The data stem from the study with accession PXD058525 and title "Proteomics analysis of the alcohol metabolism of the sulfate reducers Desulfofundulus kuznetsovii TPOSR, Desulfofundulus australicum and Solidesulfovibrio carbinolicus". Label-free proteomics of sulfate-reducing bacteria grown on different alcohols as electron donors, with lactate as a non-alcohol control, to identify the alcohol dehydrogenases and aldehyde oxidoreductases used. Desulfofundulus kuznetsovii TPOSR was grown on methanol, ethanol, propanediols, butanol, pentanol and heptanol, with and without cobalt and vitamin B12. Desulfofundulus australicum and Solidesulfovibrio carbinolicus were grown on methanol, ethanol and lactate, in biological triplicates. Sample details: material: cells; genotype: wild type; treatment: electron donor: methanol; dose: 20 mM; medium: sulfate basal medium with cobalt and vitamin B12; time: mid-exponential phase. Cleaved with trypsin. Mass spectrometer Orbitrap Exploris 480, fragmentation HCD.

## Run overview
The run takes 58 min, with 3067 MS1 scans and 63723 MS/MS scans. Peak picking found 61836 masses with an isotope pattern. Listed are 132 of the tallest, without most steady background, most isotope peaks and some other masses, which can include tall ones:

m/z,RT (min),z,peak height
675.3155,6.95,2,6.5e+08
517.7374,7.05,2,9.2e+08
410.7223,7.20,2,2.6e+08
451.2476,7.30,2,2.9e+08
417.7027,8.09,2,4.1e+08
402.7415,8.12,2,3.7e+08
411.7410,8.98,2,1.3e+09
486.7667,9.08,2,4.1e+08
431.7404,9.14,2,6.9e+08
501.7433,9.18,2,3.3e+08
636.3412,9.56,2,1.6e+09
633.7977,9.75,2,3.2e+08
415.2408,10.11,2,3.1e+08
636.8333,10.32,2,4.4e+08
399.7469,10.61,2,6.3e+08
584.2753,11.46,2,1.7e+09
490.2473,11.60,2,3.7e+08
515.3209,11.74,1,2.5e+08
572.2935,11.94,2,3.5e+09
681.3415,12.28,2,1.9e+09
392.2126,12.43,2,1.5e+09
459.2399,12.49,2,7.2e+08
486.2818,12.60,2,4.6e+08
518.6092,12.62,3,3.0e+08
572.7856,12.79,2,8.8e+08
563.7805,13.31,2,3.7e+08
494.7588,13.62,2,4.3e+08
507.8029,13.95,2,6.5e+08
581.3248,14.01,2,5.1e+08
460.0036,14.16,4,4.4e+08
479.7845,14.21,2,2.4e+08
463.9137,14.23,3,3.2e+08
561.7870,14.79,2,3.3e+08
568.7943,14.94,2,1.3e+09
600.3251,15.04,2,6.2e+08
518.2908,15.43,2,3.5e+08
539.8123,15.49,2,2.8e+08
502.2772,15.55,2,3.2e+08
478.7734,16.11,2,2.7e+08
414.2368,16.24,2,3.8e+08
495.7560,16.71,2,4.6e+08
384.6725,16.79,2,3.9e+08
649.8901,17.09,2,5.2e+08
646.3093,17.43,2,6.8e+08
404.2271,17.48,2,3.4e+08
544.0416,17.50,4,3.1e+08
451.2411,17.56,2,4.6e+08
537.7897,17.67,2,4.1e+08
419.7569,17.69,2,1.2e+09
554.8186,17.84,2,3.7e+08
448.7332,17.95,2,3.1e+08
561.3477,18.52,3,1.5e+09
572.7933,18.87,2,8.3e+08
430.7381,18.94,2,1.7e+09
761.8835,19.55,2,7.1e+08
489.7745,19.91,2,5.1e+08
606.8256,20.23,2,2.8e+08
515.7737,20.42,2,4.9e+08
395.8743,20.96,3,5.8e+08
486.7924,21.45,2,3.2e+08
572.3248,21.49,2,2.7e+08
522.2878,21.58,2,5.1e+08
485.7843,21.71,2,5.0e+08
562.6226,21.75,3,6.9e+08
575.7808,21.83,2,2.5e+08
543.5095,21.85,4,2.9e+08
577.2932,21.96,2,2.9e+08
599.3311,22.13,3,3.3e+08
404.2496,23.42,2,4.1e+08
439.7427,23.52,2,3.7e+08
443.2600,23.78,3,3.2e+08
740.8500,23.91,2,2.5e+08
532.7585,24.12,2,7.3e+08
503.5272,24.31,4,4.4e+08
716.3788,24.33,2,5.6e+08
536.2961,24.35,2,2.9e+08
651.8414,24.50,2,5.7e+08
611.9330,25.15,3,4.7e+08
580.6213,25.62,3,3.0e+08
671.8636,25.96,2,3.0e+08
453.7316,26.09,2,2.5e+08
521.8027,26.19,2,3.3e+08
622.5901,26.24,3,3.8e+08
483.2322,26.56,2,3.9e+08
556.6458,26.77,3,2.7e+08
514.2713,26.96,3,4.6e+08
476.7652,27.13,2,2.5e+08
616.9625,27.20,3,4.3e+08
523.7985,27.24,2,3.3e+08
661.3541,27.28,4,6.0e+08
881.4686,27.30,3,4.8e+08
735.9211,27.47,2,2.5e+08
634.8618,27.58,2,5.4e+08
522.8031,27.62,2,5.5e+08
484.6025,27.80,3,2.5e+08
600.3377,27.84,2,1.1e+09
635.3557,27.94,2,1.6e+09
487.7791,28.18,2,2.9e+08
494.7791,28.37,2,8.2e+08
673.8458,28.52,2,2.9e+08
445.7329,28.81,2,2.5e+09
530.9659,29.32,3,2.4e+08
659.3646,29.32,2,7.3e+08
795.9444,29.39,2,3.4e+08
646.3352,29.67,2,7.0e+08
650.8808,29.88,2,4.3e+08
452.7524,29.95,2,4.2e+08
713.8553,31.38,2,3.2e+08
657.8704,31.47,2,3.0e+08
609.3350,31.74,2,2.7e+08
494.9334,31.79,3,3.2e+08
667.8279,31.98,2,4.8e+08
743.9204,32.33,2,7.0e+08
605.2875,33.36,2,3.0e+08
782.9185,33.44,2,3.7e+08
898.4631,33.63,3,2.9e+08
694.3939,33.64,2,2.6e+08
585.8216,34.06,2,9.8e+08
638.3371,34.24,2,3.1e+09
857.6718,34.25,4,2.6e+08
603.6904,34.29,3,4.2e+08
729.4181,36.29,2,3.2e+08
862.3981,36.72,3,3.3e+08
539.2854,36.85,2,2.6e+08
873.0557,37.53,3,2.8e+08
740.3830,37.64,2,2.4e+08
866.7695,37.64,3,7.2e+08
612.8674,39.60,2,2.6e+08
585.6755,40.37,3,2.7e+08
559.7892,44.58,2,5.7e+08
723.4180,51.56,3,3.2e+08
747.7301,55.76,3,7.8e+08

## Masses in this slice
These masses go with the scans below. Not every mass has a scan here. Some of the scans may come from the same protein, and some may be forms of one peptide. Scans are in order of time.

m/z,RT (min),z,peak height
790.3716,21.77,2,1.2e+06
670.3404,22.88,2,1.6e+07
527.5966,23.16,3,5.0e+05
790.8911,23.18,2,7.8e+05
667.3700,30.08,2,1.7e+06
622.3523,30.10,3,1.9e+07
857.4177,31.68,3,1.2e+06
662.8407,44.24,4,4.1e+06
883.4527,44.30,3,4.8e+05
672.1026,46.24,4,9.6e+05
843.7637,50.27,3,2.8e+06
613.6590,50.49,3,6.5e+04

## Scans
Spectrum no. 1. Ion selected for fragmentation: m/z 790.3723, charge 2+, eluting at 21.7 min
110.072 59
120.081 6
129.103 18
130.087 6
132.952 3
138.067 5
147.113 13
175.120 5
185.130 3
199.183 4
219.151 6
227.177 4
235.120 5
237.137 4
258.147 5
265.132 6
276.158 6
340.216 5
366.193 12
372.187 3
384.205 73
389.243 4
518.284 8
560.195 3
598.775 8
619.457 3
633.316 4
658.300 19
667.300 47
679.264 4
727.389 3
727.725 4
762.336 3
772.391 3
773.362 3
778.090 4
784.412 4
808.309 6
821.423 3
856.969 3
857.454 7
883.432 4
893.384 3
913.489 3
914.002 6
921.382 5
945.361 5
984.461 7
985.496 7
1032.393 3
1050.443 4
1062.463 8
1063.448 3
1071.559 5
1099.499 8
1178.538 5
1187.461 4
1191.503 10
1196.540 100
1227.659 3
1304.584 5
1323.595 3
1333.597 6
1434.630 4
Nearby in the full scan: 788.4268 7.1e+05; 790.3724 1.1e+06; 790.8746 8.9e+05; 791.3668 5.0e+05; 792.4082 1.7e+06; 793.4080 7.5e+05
Labelled peaks:
147.113,y1 +K
276.158,y2 +E
389.243,y3 +L
518.284,y4 +E
633.316,y5 +D
984.461,y8 +TSY
1099.499,y9 +D
1196.540,y10 +P
598.775,y10 2+
1333.597,y11 +H
667.300,y11 2+
384.205,b3 +FVH
1062.463,b9
1191.503,b10 +E
1304.584,b11 +L
129.103,y1-H2O
130.087,y1-NH3
258.147,y2-H2O
1178.538,y10-H2O
658.300,y11-H2O 2+
366.193,b3-H2O
219.151,a2
235.120,int. HP
237.137,int. VH
679.264,int. PDTSYD
110.072,immonium H
120.081,immonium F
Top candidate: FVHPDTSYDELEK (prob. 99%)
Protein: Serine--tRNA ligase (serS, A0A4V0YRA5, Solidesulfovibrio carbinolicus)

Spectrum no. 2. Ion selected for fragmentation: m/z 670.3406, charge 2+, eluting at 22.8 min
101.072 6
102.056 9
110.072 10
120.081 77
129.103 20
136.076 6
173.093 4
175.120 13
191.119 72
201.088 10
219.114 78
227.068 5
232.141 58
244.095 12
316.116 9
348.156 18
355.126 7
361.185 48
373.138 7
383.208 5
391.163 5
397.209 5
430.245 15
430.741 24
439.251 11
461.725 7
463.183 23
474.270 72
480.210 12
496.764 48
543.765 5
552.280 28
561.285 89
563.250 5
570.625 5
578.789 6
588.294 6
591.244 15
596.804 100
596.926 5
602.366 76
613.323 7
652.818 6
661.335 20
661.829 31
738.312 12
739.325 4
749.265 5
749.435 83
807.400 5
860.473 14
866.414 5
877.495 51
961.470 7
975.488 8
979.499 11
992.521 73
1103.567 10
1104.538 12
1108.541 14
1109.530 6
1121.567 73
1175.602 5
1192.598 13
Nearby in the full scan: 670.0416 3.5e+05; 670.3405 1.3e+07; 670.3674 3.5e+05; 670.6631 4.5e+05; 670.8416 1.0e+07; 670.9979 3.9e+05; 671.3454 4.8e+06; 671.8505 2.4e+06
Labelled peaks:
175.120,y1 +R
232.141,y2 +G
361.185,y3 +E
474.270,y4 +I
602.366,y5 +K
749.435,y6 +F
877.495,y7 +Q
439.251,y7 2+
992.521,y8 +D
496.764,y8 2+
1121.567,y9 +E
561.285,y9 2+
1192.598,y10 +A
596.804,y10 2+
219.114,b2 +FA
348.156,b3 +E
463.183,b4 +D
591.244,b5 +Q
738.312,b6 +F
866.414,b7 +K
979.499,b8 +I
1108.541,b9 +E
860.473,y7-NH3
430.245,y7-H2O 2+
430.741,y7-NH3 2+
975.488,y8-NH3
1104.538,y9-NH3
552.280,y9-H2O 2+
588.294,y10-NH3 2+
191.119,a2
563.250,a5
661.335,precursor-H2O 2+
661.829,precursor-NH3 2+
173.093,int. AE-CO
201.088,int. AE
244.095,int. DQ
316.116,int. AED
355.126,int. EDQ-H2O
373.138,int. EDQ
391.163,int. DQF
101.072,immonium Q
102.056,immonium E
120.081,immonium F
Top candidate: FAEDQFKIEGR (prob. 99%)
Protein: Serine--tRNA ligase (serS, A0A4V0YRA5, Solidesulfovibrio carbinolicus)

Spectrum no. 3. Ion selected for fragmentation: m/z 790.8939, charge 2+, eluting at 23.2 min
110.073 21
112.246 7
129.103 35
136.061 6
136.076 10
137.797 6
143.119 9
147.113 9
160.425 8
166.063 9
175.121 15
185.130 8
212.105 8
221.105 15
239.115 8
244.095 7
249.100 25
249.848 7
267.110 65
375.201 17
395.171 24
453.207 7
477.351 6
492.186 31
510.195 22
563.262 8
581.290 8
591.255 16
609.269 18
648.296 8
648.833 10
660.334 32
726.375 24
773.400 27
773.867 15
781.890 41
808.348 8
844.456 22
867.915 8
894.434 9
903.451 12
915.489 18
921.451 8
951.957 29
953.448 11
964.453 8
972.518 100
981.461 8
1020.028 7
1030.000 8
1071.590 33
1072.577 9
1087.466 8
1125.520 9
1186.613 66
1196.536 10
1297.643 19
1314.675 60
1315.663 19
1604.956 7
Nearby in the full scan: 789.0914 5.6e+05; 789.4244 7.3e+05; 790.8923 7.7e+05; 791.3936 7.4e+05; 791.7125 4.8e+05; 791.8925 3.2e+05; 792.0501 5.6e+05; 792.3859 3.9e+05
Labelled peaks:
175.121,y1 +R
375.201,y3 +AE
660.334,y6 +GLD
844.456,y8 +AL
915.489,y9 +A
972.518,y10 +G
1071.590,y11 +V
1186.613,y12 +D
1314.675,y13 +Q
726.375,y14 2+ +H
267.110,b2 +EH
395.171,b3 +Q
510.195,b4 +D
609.269,b5 +V
921.451,b9
1297.643,y13-NH3
648.833,y13-H2O 2+
249.100,b2-H2O
492.186,b4-H2O
591.255,b5-H2O
903.451,b9-H2O
239.115,a2
781.890,precursor-H2O 2+
185.130,int. AL
244.095,int. QD
110.073,immonium H
Top candidate: EHQDVGAALGLDAER (prob. 99%)
Protein: Serine--tRNA ligase (serS, A0A4V0YRA5, Solidesulfovibrio carbinolicus)

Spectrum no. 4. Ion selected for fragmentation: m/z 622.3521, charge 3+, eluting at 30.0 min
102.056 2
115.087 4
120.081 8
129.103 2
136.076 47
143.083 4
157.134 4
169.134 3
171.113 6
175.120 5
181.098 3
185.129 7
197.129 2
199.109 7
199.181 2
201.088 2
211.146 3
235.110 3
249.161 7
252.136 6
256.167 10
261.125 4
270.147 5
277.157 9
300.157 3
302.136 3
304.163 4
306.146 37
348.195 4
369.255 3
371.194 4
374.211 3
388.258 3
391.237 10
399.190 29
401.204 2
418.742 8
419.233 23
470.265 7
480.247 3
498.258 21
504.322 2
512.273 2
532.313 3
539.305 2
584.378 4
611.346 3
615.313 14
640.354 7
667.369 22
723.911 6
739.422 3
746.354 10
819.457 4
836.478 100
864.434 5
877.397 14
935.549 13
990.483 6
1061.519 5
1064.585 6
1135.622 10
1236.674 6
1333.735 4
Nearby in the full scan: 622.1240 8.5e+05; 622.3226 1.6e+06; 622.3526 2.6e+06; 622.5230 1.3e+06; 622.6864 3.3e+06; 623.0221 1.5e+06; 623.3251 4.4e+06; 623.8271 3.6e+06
Labelled peaks:
175.120,y1 +R
539.305,y4 +NLH
640.354,y5 +T
739.422,y6 +V
836.478,y7 +P
418.742,y7 2+
935.549,y8 +V
1064.585,y9 +E
1135.622,y10 +A
1236.674,y11 +T
1333.735,y12 +P
667.369,y12 2+
723.911,y13 2+ +I
143.083,b2 +AA
306.146,b3 +Y
419.233,b4 +L
532.313,b5 +I
819.457,y7-NH3
115.087,a2
391.237,a4
504.322,a5
169.134,int. VP-CO
171.113,int. PT-CO
181.098,int. PT-H2O
197.129,int. VP
199.109,int. PT
201.088,int. AE
211.146,int. IP
235.110,int. AY
249.161,int. YL-CO
252.136,int. PTA-H2O
270.147,int. PTA
277.157,int. YL
300.157,int. AEV
302.136,int. TAE
348.195,int. AYL
399.190,int. PTAE
401.204,int. TAEV
498.258,int. PTAEV
102.056,immonium E
136.076,immonium Y
Top candidate: AAYLIPTAEVPVTNLHR (prob. 99%)
Protein: Serine--tRNA ligase (serS, A0A4V0YRA5, Solidesulfovibrio carbinolicus)
Probable second peptide in the scan: LAALMMPVDER [z=2] - b2 185.129, b3 256.167, y2 304.163, b4 369.255, y5 615.313, y6 746.354, y7 877.397, y8 990.483, y9 1061.519

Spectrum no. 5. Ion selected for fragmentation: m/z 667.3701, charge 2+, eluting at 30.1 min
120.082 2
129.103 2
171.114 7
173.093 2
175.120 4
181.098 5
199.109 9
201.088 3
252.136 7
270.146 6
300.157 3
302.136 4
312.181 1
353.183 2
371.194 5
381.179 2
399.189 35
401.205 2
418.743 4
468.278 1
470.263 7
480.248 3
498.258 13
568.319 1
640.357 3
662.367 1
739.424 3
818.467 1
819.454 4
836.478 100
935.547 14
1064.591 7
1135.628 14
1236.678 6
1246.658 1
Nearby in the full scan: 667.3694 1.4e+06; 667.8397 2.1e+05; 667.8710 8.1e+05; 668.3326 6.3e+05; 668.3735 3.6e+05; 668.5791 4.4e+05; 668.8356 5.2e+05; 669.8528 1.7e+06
Against scan 4, this peptide measures about 531.31 Da lighter. The two peak together, so the shorter may have broken off the longer in the ion source. The peaks in common include scan 4's y5, y6, y7, y7 2+, y8, y9, y10 and y11.
Labelled peaks:
175.120,y1 +R
312.181,y2 +H
640.357,y5 +TNL
739.424,y6 +V
836.478,y7 +P
418.743,y7 2+
935.547,y8 +V
468.278,y8 2+
1064.591,y9 +E
1135.628,y10 +A
568.319,y10 2+
1236.678,y11 +T
199.109,b2 +PT
270.146,b3 +A
399.189,b4 +E
498.258,b5 +V
818.467,y7-H2O
819.454,y7-NH3
181.098,b2-H2O
252.136,b3-H2O
381.179,b4-H2O
480.248,b5-H2O
171.114,a2
371.194,a4
470.263,a5
173.093,int. TA
201.088,int. AE
300.157,int. AEV
302.136,int. TAE
401.205,int. TAEV
662.367,int. PVTNLH
Top candidate: PTAEVPVTNLHR (prob. 99%)
Protein: Serine--tRNA ligase (serS, A0A4V0YRA5, Solidesulfovibrio carbinolicus)

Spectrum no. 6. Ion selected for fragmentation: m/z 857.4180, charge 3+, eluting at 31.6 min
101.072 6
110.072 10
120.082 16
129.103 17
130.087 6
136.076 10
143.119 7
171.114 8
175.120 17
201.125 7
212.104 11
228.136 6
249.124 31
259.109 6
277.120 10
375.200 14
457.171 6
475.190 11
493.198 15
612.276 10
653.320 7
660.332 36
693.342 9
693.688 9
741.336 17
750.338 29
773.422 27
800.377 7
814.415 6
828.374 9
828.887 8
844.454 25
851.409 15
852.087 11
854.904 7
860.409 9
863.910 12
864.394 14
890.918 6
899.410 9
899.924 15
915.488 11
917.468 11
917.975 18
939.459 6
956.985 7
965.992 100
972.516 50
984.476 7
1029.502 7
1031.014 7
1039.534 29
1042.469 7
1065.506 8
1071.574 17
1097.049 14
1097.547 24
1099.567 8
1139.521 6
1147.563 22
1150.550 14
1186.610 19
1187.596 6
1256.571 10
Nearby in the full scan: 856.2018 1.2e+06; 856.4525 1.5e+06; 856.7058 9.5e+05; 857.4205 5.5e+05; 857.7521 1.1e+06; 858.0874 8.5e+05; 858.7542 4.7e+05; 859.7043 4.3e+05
Compared with scan 3, this peptide measures about 989.46 Da heavier. Recurring here: that scan's y1, y3, y6, y8, y9, y10, y11 and y12. Shifted by that mass: that scan's b2 to 1256.571 (b10 here).
Labelled peaks:
175.120,y1 +R
375.200,y3 +AE
660.332,y6 +GLD
773.422,y7 +L
844.454,y8 +A
915.488,y9 +A
972.516,y10 +G
1071.574,y11 +V
1186.610,y12 +D
917.468,y17 2+
965.992,y18 2+ +P
1039.534,y19 2+ +F
1097.049,y20 2+ +D
1147.563,y21 2+ +T
277.120,b2 +EF
493.198,b4 +TD
1256.571,b10
750.338,b12 2+ +QD
828.374,b14 2+ +VG
863.910,b15 2+ +A
899.410,b16 2+ +A
984.476,b18 2+ +LG
860.409,y16-NH3 2+
956.985,y18-H2O 2+
1031.014,y19-NH3 2+
259.109,b2-H2O
475.190,b4-H2O
741.336,b12-H2O 2+
854.904,b15-H2O 2+
249.124,a2
851.409,precursor-H2O 3+
143.119,int. LG-CO
171.114,int. LG
228.136,int. VGA
101.072,immonium Q
110.072,immonium H
120.082,immonium F
917.975,y17 2+ isotope
1097.547,y20 2+ isotope
Top candidate: EFTDFPPREHQDVGAALGLDAER (prob. 99%)
Protein: Serine--tRNA ligase (serS, A0A4V0YRA5, Solidesulfovibrio carbinolicus)

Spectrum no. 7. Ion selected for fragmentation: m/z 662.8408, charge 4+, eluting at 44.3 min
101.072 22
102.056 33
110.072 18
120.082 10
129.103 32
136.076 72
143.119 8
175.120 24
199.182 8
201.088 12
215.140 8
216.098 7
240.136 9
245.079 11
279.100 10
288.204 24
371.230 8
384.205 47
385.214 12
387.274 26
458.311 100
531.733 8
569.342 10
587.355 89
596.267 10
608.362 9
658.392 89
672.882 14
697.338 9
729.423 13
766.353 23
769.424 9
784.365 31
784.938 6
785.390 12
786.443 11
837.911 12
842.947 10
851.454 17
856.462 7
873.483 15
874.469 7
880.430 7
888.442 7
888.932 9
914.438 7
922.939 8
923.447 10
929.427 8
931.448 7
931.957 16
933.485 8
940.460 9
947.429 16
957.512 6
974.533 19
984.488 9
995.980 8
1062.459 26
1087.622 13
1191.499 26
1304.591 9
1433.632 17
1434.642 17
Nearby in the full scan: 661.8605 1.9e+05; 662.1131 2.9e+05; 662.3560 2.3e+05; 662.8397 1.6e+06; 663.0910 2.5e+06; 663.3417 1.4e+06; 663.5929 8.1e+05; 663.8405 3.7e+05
Compared with scan 1, the neutral mass is about 1068.60 Da heavier. Shared peaks include that scan's b3, b9, b10 and b11.
Labelled peaks:
175.120,y1 +R
288.204,y2 +L
387.274,y3 +V
458.311,y4 +A
587.355,y5 +E
658.392,y6 +A
786.443,y7 +Q
873.483,y8 +S
974.533,y9 +T
1087.622,y10 +L
608.362,y11 2+ +K
672.882,y12 2+ +E
729.423,y13 2+ +L
851.454,y15 2+ +DE
384.205,b3 +FVH
697.338,b6 +PDT
784.365,b7 +S
947.429,b8 +Y
1062.459,b9 +D
531.733,b9 2+
1191.499,b10 +E
1304.591,b11 +L
1433.632,b12 +E
837.911,b14 2+ +KL
888.442,b15 2+ +T
931.957,b16 2+ +S
995.980,b17 2+ +Q
569.342,y5-H2O
769.424,y7-NH3
385.214,y7-NH3 2+
856.462,y8-NH3
957.512,y9-NH3
784.938,y14-H2O 2+
842.947,y15-NH3 2+
766.353,b7-H2O
929.427,b8-H2O
922.939,b16-H2O 2+
923.447,b16-NH3 2+
201.088,int. AE
215.140,int. LT
216.098,int. SQ
245.079,int. DE
279.100,int. YD
371.230,int. LEK
101.072,immonium Q
102.056,immonium E
110.072,immonium H
120.082,immonium F
136.076,immonium Y
1434.642,b12 isotope
Top candidate: FVHPDTSYDELEKLTSQAEAVLR (prob. 99%)
Protein: Serine--tRNA ligase (serS, A0A4V0YRA5, Solidesulfovibrio carbinolicus)

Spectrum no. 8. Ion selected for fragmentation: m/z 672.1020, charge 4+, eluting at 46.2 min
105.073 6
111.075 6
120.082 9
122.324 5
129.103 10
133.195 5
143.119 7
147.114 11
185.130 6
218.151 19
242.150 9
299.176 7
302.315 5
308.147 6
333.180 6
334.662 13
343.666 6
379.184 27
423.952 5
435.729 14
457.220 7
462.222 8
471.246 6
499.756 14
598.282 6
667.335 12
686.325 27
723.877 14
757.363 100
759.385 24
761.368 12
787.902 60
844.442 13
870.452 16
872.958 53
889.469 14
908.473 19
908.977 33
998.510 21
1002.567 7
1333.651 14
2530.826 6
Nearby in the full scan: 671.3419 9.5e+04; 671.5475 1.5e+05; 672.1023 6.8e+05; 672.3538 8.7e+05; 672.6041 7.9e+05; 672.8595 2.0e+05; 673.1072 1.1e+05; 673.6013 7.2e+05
Labelled peaks:
147.114,y1 +K
218.151,y2 +A
333.180,y3 +D
462.222,y4 +E
761.368,y7 +ALD
889.469,y8 +K
1002.567,y9 +I
1333.651,y12 +SDE
667.335,y12 2+
723.877,y13 2+ +L
759.385,y14 2+ +A
787.902,y15 2+ +G
844.442,y16 2+ +L
872.958,y17 2+ +G
908.473,y18 2+ +A
457.220,b5
308.147,b7 2+ +AS
686.325,b8 +A
343.666,b8 2+
757.363,b9 +A
379.184,b9 2+
870.452,b10 +L
435.729,b10 2+
471.246,b11 2+ +A
998.510,b12 +G
499.756,b12 2+
129.103,y1-H2O
334.662,b8-H2O 2+
185.130,int. AL
242.150,int. LAG
908.977,y18 2+ isotope
Top candidate: RAGGDASAALAGLGALSDEIKALDEDAK (prob. 99%)
Protein: Serine--tRNA ligase (serS, A0A4V0YRA5, Solidesulfovibrio carbinolicus)

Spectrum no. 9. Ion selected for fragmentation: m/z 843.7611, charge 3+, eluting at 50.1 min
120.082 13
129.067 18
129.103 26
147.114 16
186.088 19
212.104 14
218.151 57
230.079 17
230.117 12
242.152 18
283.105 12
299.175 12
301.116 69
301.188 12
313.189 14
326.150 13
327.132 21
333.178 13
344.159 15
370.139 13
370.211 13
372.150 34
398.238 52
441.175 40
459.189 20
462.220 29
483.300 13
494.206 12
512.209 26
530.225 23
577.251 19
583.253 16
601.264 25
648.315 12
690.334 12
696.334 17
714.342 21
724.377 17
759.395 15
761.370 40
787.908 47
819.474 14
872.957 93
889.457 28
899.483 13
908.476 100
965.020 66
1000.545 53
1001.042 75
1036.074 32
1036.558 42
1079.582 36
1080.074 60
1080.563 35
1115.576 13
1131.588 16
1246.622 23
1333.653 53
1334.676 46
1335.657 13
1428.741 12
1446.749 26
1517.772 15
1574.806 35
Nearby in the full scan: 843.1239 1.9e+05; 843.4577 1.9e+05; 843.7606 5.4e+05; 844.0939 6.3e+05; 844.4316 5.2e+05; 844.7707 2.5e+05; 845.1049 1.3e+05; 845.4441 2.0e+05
Compared with scan 8, the neutral mass is about 156.12 Da lighter. Shared peaks include that scan's y4, y7, y8, y12, y14 2+, y15 2+, y17 2+ and y18 2+. Moved by the same mass: scan 8's b10 to 714.342 (b9 here).
Labelled peaks:
147.114,y1 +K
218.151,y2 +A
333.178,y3 +D
462.220,y4 +E
577.251,y5 +D
690.334,y6 +L
761.370,y7 +A
889.457,y8 +K
1131.588,y10 +EI
1246.622,y11 +D
1333.653,y12 +S
1446.749,y13 +L
1517.772,y14 +A
759.395,y14 2+
1574.806,y15 +G
787.908,y15 2+
872.957,y17 2+ +GL
908.476,y18 2+ +A
965.020,y19 2+ +L
1000.545,y20 2+ +A
1036.074,y21 2+ +A
1079.582,y22 2+ +S
129.067,b2 +AG
186.088,b3 +G
301.116,b4 +D
372.150,b5 +A
459.189,b6 +S
530.225,b7 +A
601.264,b8 +A
714.342,b9 +L
129.103,y1-H2O
1428.741,y13-H2O
899.483,y18-H2O 2+
283.105,b4-H2O
441.175,b6-H2O
512.209,b7-H2O
583.253,b8-H2O
696.334,b9-H2O
344.159,a5
212.104,int. ASA-H2O
230.079,int. GGD
230.117,int. ASA
242.152,int. LAG
299.175,int. AGLG
313.189,int. ALAG
1001.042,y20 2+ isotope
1080.074,y22 2+ isotope
Top candidate: AGGDASAALAGLGALSDEIKALDEDAK (prob. 99%)
Protein: Serine--tRNA ligase (serS, A0A4V0YRA5, Solidesulfovibrio carbinolicus)

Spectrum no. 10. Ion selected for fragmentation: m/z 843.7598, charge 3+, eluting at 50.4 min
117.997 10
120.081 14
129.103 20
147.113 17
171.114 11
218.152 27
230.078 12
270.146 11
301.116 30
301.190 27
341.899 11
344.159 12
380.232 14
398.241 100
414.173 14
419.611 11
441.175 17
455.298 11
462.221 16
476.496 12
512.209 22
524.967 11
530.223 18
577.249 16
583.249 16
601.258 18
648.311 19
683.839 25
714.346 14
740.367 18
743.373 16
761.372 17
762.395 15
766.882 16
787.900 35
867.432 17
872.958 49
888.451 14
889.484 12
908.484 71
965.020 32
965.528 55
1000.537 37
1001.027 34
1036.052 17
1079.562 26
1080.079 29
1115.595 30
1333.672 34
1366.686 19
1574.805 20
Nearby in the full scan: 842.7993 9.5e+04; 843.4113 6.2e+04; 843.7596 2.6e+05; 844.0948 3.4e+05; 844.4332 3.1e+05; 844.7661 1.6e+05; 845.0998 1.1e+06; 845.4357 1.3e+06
The same precursor as scan 9 and at about the same time. Shared peaks include scan 9's y15, y15 2+, y17 2+, y18 2+, y19 2+, y20 2+, y21 2+ and y22 2+.
Labelled peaks:
147.113,y1 +K
218.152,y2 +A
462.221,y4 +ED
577.249,y5 +D
761.372,y7 +AL
1333.672,y12
1574.805,y15 +GAL
787.900,y15 2+
872.958,y17 2+ +GL
908.484,y18 2+ +A
965.020,y19 2+ +L
1000.537,y20 2+ +A
1036.052,y21 2+ +A
1079.562,y22 2+ +S
301.116,b4
530.223,b7 +ASA
601.258,b8 +A
714.346,b9 +L
129.103,y1-H2O
441.175,b6-H2O
512.209,b7-H2O
583.249,b8-H2O
171.114,int. GL
230.078,int. GGD
965.528,y19 2+ isotope
Top candidate: AGGDASAALAGLGALSDEIKALDEDAK (prob. 90%)
Protein: Serine--tRNA ligase (serS, A0A4V0YRA5, Solidesulfovibrio carbinolicus)

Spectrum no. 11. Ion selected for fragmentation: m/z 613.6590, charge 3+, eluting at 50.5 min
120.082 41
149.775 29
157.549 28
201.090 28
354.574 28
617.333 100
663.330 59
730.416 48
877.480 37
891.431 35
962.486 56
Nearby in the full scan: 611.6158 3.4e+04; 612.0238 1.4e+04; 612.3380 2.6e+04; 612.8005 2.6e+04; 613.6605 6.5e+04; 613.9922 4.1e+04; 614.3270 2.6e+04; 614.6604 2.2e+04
Labelled peaks:
617.333,y5
730.416,y6 +L
877.480,y7 +F
663.330,b5
891.431,b7 +LD
962.486,b8 +A
120.082,immonium F
Top candidate: RFPFDLDAFLALEER (prob. 90%)
Protein: Serine--tRNA ligase (serS, A0A4V0YRA5, Solidesulfovibrio carbinolicus)

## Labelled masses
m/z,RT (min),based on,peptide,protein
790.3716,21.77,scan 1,FVHPDTSYDELEK,serS
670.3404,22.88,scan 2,FAEDQFKIEGR,serS
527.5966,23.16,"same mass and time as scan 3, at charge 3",EHQDVGAALGLDAER,serS
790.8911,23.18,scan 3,EHQDVGAALGLDAER,serS
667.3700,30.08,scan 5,PTAEVPVTNLHR,serS
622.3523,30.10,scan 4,AAYLIPTAEVPVTNLHR,serS
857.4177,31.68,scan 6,EFTDFPPREHQDVGAALGLDAER,serS
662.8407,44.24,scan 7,FVHPDTSYDELEKLTSQAEAVLR,serS
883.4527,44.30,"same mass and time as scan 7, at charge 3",FVHPDTSYDELEKLTSQAEAVLR,serS
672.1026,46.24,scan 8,RAGGDASAALAGLGALSDEIKALDEDAK,serS
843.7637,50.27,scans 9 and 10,AGGDASAALAGLGALSDEIKALDEDAK,serS
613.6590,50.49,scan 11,RFPFDLDAFLALEER,serS

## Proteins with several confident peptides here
- Scans 1, 2, 3, 4, 5, 6, 7, 8, 9, 10 and 11: 10 peptides of Serine--tRNA ligase (serS, A0A4V0YRA5, Solidesulfovibrio carbinolicus). These scans cover residues 22-36, 63-90, 131-153, 213-240 and 288-310 of its 429 residues.